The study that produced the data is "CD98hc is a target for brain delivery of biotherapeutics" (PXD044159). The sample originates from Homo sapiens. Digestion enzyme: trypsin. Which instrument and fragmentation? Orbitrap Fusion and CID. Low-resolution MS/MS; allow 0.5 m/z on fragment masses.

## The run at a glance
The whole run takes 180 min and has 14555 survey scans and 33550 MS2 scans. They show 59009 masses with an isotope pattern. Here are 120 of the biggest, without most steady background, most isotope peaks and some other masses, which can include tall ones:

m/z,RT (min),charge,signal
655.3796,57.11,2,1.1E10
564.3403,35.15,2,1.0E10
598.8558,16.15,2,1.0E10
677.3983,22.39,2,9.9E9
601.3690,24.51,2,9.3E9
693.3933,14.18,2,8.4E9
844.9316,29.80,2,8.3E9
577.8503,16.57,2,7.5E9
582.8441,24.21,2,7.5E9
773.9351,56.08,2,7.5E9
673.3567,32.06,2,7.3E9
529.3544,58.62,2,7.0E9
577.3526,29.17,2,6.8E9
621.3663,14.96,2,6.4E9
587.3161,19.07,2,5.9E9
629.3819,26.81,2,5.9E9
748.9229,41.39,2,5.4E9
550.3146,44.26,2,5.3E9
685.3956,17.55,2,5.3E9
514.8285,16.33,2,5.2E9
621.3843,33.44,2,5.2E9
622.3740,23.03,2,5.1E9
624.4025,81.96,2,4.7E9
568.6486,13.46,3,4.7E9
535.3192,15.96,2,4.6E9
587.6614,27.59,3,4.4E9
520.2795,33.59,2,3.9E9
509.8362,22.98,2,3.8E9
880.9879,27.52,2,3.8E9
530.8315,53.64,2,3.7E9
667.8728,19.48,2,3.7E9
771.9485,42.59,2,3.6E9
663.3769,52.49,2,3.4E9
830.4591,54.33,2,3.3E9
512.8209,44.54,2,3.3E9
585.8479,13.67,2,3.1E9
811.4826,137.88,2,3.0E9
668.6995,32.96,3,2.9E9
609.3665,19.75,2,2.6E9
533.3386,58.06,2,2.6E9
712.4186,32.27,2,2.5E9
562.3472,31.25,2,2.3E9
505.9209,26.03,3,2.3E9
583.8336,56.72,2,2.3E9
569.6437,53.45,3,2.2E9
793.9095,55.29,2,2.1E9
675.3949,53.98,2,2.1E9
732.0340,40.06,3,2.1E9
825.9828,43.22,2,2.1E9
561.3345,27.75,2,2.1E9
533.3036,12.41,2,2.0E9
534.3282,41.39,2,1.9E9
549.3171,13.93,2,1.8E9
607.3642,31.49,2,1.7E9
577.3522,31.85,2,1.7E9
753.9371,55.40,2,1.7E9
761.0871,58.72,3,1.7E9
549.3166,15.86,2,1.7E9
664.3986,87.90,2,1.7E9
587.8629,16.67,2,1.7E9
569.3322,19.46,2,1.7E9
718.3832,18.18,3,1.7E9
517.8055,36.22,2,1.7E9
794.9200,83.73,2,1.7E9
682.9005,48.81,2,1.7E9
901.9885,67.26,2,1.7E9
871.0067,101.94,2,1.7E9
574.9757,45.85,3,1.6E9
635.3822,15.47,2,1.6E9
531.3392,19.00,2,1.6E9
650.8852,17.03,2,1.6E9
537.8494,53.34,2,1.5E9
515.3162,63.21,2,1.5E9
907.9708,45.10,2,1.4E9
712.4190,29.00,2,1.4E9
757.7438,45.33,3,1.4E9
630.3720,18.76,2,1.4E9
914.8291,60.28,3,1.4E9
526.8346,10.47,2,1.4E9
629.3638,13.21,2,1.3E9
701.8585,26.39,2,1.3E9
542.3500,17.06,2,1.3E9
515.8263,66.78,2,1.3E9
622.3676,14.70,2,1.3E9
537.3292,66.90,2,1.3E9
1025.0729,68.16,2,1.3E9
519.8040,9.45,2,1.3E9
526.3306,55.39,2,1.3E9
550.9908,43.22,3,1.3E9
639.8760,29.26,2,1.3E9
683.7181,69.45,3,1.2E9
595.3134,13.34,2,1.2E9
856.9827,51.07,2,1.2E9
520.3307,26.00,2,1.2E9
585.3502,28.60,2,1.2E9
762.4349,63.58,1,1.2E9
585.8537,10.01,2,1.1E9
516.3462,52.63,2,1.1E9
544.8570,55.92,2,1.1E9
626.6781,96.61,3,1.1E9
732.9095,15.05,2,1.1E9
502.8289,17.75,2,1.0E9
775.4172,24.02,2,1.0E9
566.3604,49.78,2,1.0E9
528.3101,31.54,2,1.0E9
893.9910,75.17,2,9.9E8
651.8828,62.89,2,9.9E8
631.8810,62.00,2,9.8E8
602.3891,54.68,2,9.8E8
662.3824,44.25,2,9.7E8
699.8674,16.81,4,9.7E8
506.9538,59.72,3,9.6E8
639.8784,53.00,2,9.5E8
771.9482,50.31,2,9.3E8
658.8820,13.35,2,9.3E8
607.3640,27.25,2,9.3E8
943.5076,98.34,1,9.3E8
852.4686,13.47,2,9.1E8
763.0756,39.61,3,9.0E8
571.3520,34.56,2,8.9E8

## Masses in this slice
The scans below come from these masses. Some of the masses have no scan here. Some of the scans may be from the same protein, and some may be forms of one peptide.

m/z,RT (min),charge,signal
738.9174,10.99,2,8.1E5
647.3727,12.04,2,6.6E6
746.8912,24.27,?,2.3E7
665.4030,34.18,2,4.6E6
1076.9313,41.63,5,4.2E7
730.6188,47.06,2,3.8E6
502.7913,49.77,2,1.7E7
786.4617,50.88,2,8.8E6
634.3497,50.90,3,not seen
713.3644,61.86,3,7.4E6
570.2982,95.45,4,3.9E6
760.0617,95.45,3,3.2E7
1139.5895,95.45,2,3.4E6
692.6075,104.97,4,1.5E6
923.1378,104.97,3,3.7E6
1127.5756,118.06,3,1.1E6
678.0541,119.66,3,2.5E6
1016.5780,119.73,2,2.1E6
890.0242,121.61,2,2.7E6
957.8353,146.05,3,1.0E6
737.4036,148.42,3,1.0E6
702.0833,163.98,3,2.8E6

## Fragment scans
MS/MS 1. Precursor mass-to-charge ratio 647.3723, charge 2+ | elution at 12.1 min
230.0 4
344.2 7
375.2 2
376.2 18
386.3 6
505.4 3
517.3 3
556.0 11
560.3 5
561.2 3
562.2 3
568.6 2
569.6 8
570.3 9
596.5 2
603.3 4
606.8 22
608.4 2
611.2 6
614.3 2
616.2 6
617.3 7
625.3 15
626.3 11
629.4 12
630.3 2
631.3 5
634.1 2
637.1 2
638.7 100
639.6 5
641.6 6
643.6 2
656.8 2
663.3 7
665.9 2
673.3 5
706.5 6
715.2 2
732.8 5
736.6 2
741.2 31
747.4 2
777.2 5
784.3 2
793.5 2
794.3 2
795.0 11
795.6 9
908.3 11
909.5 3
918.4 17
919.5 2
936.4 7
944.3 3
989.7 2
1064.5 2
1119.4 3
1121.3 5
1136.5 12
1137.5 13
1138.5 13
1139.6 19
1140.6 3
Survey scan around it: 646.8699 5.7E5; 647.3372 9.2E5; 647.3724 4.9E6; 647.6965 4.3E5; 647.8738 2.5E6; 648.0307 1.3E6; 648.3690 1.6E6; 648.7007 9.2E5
Proposed sequence: [TMT6plex]-RMNTGEK[TMT6plex] [very strong]
From: Syntaxin-binding protein 1 (STXBP1, P61764)
Annotation: 376.2: y1 | 505.4: y2 | 562.2: y3 | 663.3: y4 | 908.3: y6 | 386.3: b1 | 517.3: b2 | 631.3: b3 | 918.4: b6 | 614.3: b3-NH3 | 715.2: b4-NH3 | 603.3: a3 | 638.7: precursor-H2O++ | 909.5: y6 M+1 | 919.5: b6 M+1

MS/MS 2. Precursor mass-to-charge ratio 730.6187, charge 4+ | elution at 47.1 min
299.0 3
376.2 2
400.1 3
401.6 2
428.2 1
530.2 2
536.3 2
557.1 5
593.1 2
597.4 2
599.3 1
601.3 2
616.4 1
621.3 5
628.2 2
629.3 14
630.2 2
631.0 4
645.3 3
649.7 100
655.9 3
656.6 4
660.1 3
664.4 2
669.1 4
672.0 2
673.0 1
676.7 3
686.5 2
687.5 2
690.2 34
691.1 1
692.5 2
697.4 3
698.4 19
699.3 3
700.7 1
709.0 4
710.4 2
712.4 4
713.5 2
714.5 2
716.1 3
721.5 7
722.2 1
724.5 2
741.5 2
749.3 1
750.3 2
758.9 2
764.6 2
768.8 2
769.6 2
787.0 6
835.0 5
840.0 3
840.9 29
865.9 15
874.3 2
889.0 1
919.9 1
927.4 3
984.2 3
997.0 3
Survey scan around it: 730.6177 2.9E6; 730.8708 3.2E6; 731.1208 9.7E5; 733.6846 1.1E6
Proposed sequence: no peptide assigned

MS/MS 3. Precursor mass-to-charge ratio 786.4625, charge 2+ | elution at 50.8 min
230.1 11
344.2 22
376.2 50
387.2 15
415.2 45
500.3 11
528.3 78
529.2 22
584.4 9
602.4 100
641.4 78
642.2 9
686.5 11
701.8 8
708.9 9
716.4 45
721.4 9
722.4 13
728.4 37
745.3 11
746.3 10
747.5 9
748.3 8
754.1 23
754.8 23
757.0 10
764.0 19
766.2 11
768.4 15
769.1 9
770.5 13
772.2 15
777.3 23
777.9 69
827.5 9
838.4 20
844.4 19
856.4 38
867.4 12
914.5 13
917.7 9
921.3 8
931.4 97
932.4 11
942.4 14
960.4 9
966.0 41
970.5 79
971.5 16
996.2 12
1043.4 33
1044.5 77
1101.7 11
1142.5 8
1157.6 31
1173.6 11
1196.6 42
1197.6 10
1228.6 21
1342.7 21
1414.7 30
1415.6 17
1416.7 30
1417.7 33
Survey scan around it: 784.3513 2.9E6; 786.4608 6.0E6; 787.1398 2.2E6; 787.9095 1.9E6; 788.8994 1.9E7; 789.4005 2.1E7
Proposed sequence: [TMT6plex]-NALLSQNPEK[TMT6plex] [very strong]
From: 55 kDa erythrocyte membrane protein (MPP1, Q00013)
Annotation: 376.2: y1 | 602.4: y3 | 716.4: y4 | 844.4: y5 | 931.4: y6 | 1044.5: y7 | 1157.6: y8 | 1228.6: y9 | 344.2: b1 | 415.2: b2 | 528.3: b3 | 641.4: b4 | 728.4: b5 | 856.4: b6 | 970.5: b7 | 1196.6: b9 | 838.4: b6-H2O | 387.2: a2 | 500.3: a3 | 777.3: precursor-H2O++ | 529.2: b3 M+1 | 642.2: b4 M+1 | 932.4: y6 M+1 | 971.5: b7 M+1 | 1197.6: b9 M+1

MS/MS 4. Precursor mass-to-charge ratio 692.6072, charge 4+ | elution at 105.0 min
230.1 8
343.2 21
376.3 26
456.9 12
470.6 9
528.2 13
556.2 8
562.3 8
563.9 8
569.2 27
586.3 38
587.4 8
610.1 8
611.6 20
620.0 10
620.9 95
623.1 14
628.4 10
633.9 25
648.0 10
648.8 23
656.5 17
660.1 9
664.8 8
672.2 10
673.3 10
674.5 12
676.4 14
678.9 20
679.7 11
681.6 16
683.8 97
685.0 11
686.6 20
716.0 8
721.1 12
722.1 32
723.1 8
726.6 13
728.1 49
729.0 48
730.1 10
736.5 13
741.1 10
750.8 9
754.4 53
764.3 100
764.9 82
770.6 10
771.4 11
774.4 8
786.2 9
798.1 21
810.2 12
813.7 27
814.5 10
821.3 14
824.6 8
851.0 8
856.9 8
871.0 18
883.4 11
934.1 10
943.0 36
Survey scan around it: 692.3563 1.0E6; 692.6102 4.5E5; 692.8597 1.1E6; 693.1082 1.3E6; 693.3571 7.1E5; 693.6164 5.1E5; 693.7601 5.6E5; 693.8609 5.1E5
Proposed sequence: [TMT6plex]-EQVPSLGSNVAC[Carbamidomethyl]GLAYTDYHK[TMT6plex] [very strong]
From: 2-hydroxyacyl-CoA lyase 2 (ILVBL, A1L0T0)
Annotation: 376.3: y1 | 676.4: y3 | 563.9: y7++ | 648.8: y9++ | 764.3: y11++ | 871.0: y13++ | 610.1: y14+++ | 943.0: y15++ | 586.3: b3 | 770.6: b5 | 883.4: b6 | 620.9: b10++ | 656.5: b11++ | 736.5: b12++ | 821.3: b14++ | 856.9: b15++ | 774.4: y4-NH3 | 569.2: b3-NH3 | 587.4: b3 M+1

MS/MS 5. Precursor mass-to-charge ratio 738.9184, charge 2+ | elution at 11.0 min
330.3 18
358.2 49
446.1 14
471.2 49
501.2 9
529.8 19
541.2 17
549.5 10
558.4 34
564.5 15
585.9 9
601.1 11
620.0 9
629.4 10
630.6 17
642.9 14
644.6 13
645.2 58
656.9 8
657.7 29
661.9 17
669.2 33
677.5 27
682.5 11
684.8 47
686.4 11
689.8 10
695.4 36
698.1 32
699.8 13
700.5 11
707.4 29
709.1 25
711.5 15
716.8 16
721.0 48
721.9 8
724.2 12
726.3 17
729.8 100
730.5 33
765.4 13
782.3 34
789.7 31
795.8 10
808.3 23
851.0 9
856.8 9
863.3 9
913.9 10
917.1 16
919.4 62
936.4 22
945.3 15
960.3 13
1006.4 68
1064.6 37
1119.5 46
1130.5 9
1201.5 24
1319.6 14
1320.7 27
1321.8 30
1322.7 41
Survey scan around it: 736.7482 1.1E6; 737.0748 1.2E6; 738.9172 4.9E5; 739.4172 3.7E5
Proposed sequence: [TMT6plex]-QLSHLQQHTR [very strong]
From: Zinc finger protein 384 (ZNF384, Q8TF68) (or a close relative)
Annotation: 541.2: y4 | 669.2: y5 | 782.3: y6 | 919.4: y7 | 1006.4: y8 | 1119.5: y9 | 358.2: b1 | 471.2: b2 | 558.4: b3 | 695.4: b4 | 808.3: b5 | 936.4: b6 | 1064.6: b7 | 1201.5: b8 | 330.3: a1 | 729.8: precursor-H2O++

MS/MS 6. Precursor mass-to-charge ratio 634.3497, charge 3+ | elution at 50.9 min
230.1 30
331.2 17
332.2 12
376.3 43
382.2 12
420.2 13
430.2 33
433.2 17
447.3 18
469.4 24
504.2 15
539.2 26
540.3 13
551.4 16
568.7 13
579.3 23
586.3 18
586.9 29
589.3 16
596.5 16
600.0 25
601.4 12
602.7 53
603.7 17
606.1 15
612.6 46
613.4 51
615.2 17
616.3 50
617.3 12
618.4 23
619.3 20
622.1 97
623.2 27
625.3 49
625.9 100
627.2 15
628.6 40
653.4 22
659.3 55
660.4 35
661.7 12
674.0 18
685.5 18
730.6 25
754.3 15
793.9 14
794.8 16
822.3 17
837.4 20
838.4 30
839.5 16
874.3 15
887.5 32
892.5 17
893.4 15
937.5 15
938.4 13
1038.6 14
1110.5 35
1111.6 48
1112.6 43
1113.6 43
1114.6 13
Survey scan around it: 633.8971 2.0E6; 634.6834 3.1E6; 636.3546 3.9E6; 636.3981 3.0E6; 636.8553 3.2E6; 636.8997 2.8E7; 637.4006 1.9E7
Proposed sequence: [TMT6plex]-LC[Carbamidomethyl]PTHVYAAPEGK[TMT6plex] [weak]
From: Nuclear receptor subfamily 1 group D member 1 (NR1D1, P20393), if the peptide is right
Annotation: 376.3: y1 | 433.2: y2 | 659.3: y4 | 730.6: y5 | 838.4: b5 | 937.5: b6 | 469.4: b6++ | 586.3: b8++ | 622.1: b9++ | 628.6: precursor-H2O+++ | 839.5: b5 M+1

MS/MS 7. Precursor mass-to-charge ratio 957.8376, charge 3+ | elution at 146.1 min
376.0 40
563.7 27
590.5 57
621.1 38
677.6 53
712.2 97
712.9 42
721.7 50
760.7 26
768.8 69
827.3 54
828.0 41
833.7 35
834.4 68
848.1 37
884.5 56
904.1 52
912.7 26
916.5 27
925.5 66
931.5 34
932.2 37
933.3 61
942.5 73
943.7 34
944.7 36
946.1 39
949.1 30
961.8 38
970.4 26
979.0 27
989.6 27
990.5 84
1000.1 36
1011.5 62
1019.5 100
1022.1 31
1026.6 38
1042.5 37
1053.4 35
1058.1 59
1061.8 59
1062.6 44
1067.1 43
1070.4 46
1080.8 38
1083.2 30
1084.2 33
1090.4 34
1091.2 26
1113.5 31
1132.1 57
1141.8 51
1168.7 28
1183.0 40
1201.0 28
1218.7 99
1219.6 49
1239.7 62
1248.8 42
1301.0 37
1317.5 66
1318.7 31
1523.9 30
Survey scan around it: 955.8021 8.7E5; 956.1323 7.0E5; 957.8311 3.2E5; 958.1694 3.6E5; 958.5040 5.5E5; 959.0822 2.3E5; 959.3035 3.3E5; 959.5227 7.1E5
Proposed sequence: [TMT6plex]-SQYAHYFDLSLVNNGVDETLK[TMT6plex] [very strong]
From: 55 kDa erythrocyte membrane protein (MPP1, Q00013)
Annotation: 590.5: y3 | 834.4: y5 | 933.3: y6 | 990.5: y7 | 1218.7: y9 | 1317.5: y10 | 563.7: b7++ | 721.7: b10++ | 827.3: b12++ | 884.5: b13++ | 970.4: b15++ | 1019.5: b16++ | 1141.8: b18++ | 1248.8: b20++ | 916.5: y6-NH3 | 1219.6: y9 M+1

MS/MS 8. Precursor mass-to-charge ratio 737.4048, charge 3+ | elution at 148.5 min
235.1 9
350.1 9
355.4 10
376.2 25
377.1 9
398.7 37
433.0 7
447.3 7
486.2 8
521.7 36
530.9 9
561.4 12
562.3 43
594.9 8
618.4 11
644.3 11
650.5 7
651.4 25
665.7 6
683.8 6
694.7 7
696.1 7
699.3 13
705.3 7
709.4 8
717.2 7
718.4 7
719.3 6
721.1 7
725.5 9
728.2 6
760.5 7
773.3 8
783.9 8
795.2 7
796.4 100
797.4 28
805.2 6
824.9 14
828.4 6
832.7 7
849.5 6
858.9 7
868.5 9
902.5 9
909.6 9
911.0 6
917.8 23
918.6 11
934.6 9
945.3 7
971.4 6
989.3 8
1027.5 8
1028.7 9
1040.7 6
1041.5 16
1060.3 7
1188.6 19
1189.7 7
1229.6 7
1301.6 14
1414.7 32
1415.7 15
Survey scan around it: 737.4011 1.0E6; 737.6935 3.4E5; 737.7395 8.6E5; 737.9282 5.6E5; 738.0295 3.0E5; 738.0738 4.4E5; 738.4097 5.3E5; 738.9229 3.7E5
Proposed sequence: [TMT6plex]-LWDEESAQLLPHWK[TMT6plex] [very strong]
From: Protein phosphatase Slingshot homolog 3 (SSH3, Q8TE77)
Annotation: 376.2: y1 | 562.3: y2 | 699.3: y3 | 350.1: y3++ | 796.4: y4 | 398.7: y4++ | 909.6: y5 | 783.9: y11++ | 561.4: y12+++ | 934.6: y13++ | 644.3: b3 | 773.3: b4 | 902.5: b5 | 989.3: b6 | 530.9: b7++ | 1188.6: b8 | 594.9: b8++ | 1301.6: b9 | 651.4: b9++ | 1414.7: b10 | 824.9: b12++ | 917.8: b13++ | 971.4: b6-H2O | 521.7: b7-H2O++ | 377.1: y1 M+1 | 797.4: y4 M+1 | 1189.7: b8 M+1 | 1415.7: b10 M+1

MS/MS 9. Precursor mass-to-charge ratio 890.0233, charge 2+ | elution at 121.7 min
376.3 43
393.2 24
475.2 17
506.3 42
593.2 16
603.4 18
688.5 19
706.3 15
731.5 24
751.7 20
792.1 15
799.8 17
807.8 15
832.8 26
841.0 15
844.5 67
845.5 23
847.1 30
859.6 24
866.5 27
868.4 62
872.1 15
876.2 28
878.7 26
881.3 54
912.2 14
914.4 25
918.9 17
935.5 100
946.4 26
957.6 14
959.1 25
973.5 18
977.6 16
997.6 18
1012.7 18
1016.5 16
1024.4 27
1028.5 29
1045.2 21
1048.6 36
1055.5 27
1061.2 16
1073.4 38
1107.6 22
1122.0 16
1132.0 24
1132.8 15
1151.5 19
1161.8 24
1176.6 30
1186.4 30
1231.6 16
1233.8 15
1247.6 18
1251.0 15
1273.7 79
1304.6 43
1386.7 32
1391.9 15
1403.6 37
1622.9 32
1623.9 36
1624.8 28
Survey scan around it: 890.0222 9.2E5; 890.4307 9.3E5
Proposed sequence: [TMT6plex]-YISLNDLQQVK[TMT6plex] [very strong]
From: Glycerophosphocholine cholinephosphodiesterase ENPP6 (ENPP6, Q6UWR7)
Annotation: 376.3: y1 | 475.2: y2 | 603.4: y3 | 731.5: y4 | 844.5: y5 | 1073.4: y7 | 1273.7: y9 | 1386.7: y10 | 393.2: b1 | 506.3: b2 | 593.2: b3 | 706.3: b4 | 935.5: b6 | 1048.6: b7 | 1176.6: b8 | 1304.6: b9 | 1403.6: b10 | 1055.5: y7-H2O | 881.3: precursor-H2O++ | 845.5: y5 M+1

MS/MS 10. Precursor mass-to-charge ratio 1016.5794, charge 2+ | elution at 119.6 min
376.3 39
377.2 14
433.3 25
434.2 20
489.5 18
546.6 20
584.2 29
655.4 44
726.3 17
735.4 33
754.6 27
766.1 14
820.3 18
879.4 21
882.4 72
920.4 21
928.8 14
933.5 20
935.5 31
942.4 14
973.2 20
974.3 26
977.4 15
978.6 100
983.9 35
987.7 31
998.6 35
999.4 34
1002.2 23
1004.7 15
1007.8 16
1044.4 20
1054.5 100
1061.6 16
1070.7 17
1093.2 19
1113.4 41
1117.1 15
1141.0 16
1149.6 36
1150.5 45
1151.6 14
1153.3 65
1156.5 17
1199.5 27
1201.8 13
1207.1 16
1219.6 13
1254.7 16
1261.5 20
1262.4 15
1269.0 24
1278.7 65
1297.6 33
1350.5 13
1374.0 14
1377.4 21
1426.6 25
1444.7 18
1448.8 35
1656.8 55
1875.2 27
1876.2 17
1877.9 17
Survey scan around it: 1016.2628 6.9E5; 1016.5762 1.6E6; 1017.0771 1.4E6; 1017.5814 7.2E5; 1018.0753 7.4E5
Proposed sequence: [TMT6plex]-PQEAVQGDVGSFVLK[TMT6plex] [very strong]
From: 2-hydroxyacyl-CoA lyase 2 (ILVBL, A1L0T0)
Annotation: 376.3: y1 | 735.4: y4 | 879.4: y6 | 978.6: y7 | 1150.5: y9 | 1278.7: y10 | 1448.8: y12 | 584.2: b3 | 655.4: b4 | 882.4: b6 | 1054.5: b8 | 1297.6: b11 | 1444.7: b12 | 1656.8: b14 | 1426.6: b12-H2O | 726.3: a5 | 1007.8: precursor-H2O++ | 377.2: y1 M+1 | 1151.6: y9 M+1

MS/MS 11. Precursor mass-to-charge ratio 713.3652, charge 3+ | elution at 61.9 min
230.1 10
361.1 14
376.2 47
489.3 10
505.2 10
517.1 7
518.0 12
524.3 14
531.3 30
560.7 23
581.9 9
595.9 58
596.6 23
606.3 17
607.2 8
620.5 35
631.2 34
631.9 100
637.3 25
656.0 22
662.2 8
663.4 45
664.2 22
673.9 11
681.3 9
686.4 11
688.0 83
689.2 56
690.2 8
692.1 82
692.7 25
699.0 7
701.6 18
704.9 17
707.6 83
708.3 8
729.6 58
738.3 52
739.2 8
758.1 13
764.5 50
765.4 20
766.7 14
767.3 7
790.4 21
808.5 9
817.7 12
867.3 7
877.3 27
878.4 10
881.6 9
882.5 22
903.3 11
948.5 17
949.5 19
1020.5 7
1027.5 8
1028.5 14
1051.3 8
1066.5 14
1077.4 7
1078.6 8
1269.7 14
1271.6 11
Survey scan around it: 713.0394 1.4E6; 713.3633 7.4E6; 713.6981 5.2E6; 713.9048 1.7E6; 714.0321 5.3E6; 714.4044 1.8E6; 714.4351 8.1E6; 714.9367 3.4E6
Proposed sequence: [TMT6plex]-LFC[Carbamidomethyl]GC[Carbamidomethyl]GHEALTGTEK[TMT6plex] [very strong]
From: Myelin proteolipid protein (PLP1, P60201)
Annotation: 376.2: y1 | 505.2: y2 | 606.3: y3 | 663.4: y4 | 764.5: y5 | 877.3: y6 | 948.5: y7 | 1077.4: y8 | 1271.6: y10 | 867.3: b5 | 531.3: b7++ | 595.9: b8++ | 631.2: b9++ | 688.0: b10++ | 738.3: b11++ | 767.3: b12++ | 817.7: b13++ | 729.6: b11-H2O++ | 758.1: b12-H2O++ | 808.5: b13-H2O++ | 707.6: precursor-H2O+++ | 607.2: y3 M+1 | 664.2: y4 M+1 | 765.4: y5 M+1 | 878.4: y6 M+1

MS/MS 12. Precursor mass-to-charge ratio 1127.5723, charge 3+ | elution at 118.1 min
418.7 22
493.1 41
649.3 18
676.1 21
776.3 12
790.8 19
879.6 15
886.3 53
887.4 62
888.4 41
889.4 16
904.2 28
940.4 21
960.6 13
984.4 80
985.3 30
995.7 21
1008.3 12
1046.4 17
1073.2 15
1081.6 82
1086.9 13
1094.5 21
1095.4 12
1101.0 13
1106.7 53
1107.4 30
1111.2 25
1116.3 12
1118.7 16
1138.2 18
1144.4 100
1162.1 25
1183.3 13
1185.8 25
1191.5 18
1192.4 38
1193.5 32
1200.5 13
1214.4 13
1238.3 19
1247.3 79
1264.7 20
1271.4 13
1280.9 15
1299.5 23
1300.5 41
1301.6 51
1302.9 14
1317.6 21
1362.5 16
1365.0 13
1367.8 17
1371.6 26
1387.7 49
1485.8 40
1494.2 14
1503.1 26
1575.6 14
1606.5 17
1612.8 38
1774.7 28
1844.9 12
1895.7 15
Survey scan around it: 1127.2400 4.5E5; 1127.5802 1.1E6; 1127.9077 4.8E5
Proposed sequence: [TMT6plex]-DLLSTQPSETLASSDSFASTQPTHSWK[TMT6plex] at M+1 [strong]
From: Survival of motor neuron-related-splicing factor 30 (SMNDC1, O75940)
Annotation: 649.3: y3 | 1300.5: y9 | 1371.6: y10 | 904.2: y14++ | 1200.5: b9 | 1301.6: b10 | 1485.8: b12 | 1774.7: b15 | 1503.1: b26++ | 1094.5: y7-H2O | 1081.6: y18-H2O++ | 887.4: y5 or b6 | 984.4: y6 or b7 | 1247.3: y21++ or b22++ | 1494.2: b26-NH3++ or b26-H2O++ | 1095.4: y7-H2O M+1

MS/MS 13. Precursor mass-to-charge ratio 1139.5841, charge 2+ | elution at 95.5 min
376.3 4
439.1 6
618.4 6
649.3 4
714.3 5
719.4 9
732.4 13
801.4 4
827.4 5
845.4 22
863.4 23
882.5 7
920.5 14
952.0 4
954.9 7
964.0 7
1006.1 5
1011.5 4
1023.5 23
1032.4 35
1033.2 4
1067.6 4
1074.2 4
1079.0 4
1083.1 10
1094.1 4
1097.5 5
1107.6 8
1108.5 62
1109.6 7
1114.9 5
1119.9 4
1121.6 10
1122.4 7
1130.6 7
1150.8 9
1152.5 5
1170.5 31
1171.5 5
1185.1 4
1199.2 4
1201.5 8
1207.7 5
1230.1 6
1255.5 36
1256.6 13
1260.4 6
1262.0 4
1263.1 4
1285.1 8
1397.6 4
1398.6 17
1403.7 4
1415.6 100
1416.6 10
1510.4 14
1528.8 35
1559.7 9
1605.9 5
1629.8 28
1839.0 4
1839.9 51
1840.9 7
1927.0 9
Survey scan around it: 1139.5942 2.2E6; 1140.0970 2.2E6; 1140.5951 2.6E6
Proposed sequence: ITHSPLTIC[Carbamidomethyl]FPEYTGANK[TMT6plex] [strong]
From: Guanine nucleotide-binding protein G(i) subunit alpha-2 (GNAI2, P04899)
Annotation: 376.3: y1 | 618.4: y4 | 719.4: y5 | 882.5: y6 | 1011.5: y7 | 1108.5: y8 | 1255.5: y9 | 1415.6: y10 | 1528.8: y11 | 1629.8: y12 | 1839.9: y14 | 920.5: y14++ | 1927.0: y15 | 964.0: y15++ | 1032.4: y16++ | 1083.1: y17++ | 439.1: b4 | 649.3: b6 | 863.4: b8 | 1023.5: b9 | 1170.5: b10 | 1559.7: b13 | 952.0: b17++ | 1397.6: y10-H2O | 1398.6: y10-NH3 | 732.4: b7-H2O | 845.4: b8-H2O | 1152.5: b10-H2O | 1130.6: precursor-H2O++ | 1109.6: y8 M+1 | 1171.5: b10 M+1 | 1256.6: y9 M+1 | 1416.6: y10 M+1 | 1840.9: y14 M+1

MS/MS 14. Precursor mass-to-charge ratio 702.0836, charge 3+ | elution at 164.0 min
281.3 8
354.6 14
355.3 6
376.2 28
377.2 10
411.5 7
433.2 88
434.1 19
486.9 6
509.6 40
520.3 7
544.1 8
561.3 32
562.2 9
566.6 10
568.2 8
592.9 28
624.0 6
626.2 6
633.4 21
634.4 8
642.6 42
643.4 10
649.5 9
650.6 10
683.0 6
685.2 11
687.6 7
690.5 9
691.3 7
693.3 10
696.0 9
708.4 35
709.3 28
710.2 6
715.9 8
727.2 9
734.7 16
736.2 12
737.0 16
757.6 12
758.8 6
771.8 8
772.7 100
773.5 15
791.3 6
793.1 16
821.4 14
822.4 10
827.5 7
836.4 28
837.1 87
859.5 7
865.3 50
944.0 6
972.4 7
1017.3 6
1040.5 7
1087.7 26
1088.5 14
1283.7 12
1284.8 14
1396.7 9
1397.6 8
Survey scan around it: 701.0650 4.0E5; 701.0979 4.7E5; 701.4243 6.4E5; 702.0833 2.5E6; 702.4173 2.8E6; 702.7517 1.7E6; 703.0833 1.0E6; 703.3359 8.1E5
Proposed sequence: HIVAVLPEIDPVLFQGK[TMT6plex] [very strong]
From: N-acetyl-D-glucosamine kinase (NAGK, Q9UJ70)
Annotation: 376.2: y1 | 433.2: y2 | 561.3: y3 | 281.3: y3++ | 708.4: y4 | 354.6: y4++ | 821.4: y5 | 509.6: y7++ | 566.6: y8++ | 736.2: y11++ | 793.1: y12++ | 520.3: b5 | 859.5: b8 | 486.9: b9++ | 1087.7: b10 | 544.1: b10++ | 592.9: b11++ | 1283.7: b12 | 642.6: b12++ | 1396.7: b13 | 772.7: b14++ | 836.4: b15++ | 865.3: b16++ | 827.5: b15-H2O++ | 633.4: b6 or b12-H2O++ | 696.0: precursor-H2O+++ | 377.2: y1 M+1 | 434.1: y2 M+1 | 562.2: y3 M+1 | 1088.5: b10 M+1 | 1397.6: b13 M+1

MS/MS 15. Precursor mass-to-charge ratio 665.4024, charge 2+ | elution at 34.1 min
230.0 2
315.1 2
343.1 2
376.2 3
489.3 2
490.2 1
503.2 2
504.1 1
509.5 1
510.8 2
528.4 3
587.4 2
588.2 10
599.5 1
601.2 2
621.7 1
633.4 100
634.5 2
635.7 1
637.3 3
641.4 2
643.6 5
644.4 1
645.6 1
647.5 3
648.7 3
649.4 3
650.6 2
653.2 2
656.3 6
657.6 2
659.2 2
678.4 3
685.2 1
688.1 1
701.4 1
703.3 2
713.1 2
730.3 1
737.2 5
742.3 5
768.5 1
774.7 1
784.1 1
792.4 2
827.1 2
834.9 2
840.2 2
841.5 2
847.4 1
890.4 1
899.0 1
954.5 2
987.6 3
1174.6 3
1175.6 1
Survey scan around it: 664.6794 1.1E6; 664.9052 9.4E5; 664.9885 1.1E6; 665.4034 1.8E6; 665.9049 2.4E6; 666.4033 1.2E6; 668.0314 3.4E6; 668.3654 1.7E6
Proposed sequence: [TMT6plex]-IM[Oxidation]HDVIK[TMT6plex] [strong]
From: Syntaxin-binding protein 1 (STXBP1, P61764)
Annotation: 376.2: y1 | 489.3: y2 | 588.2: y3 | 840.2: y5 | 987.6: y6 | 742.3: b4 | 954.5: b6 | 656.3: precursor-H2O++

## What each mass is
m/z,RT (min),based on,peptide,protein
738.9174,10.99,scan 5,[TMT6plex]-QLSHLQQHTR,ZNF384 (or a close relative)
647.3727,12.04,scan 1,[TMT6plex]-RMNTGEK[TMT6plex],STXBP1
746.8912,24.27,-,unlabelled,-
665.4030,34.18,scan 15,[TMT6plex]-IM[Oxidation]HDVIK[TMT6plex],STXBP1
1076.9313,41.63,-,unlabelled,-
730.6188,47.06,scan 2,unlabelled,-
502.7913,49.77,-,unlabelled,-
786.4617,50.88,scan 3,[TMT6plex]-NALLSQNPEK[TMT6plex],MPP1
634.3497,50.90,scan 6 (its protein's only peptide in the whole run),[TMT6plex]-LC[Carbamidomethyl]PTHVYAAPEGK[TMT6plex] (only a guess),"NR1D1, if the peptide is right (rests on one peptide)"
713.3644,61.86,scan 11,[TMT6plex]-LFC[Carbamidomethyl]GC[Carbamidomethyl]GHEALTGTEK[TMT6plex],PLP1
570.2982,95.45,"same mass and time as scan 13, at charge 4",ITHSPLTIC[Carbamidomethyl]FPEYTGANK[TMT6plex],GNAI2
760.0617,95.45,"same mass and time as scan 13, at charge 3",ITHSPLTIC[Carbamidomethyl]FPEYTGANK[TMT6plex],GNAI2
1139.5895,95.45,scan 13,ITHSPLTIC[Carbamidomethyl]FPEYTGANK[TMT6plex],GNAI2
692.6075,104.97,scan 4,[TMT6plex]-EQVPSLGSNVAC[Carbamidomethyl]GLAYTDYHK[TMT6plex],ILVBL
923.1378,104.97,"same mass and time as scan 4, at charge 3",[TMT6plex]-EQVPSLGSNVAC[Carbamidomethyl]GLAYTDYHK[TMT6plex],ILVBL
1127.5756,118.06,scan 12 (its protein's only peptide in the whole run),[TMT6plex]-DLLSTQPSETLASSDSFASTQPTHSWK[TMT6plex] at M+1,SMNDC1 (rests on one peptide)
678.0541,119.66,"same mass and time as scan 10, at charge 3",[TMT6plex]-PQEAVQGDVGSFVLK[TMT6plex],ILVBL
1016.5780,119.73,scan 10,[TMT6plex]-PQEAVQGDVGSFVLK[TMT6plex],ILVBL
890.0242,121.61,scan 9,[TMT6plex]-YISLNDLQQVK[TMT6plex],ENPP6
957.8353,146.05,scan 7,[TMT6plex]-SQYAHYFDLSLVNNGVDETLK[TMT6plex],MPP1
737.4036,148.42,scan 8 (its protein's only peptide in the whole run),[TMT6plex]-LWDEESAQLLPHWK[TMT6plex],SSH3 (rests on one peptide)
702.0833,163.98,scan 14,HIVAVLPEIDPVLFQGK[TMT6plex],NAGK

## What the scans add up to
- Scans 1 and 15: 2 peptides of Syntaxin-binding protein 1 (STXBP1, P61764). These scans cover residues 14-20 and 315-321 of its 594 residues.
- Scans 3 and 7: 2 peptides of 55 kDa erythrocyte membrane protein (MPP1, Q00013). These scans cover residues 300-309 and 424-444 of its 466 residues.
- Scans 4 and 10: 2 peptides of 2-hydroxyacyl-CoA lyase 2 (ILVBL, A1L0T0). These scans cover residues 390-404 and 557-577 of its 632 residues.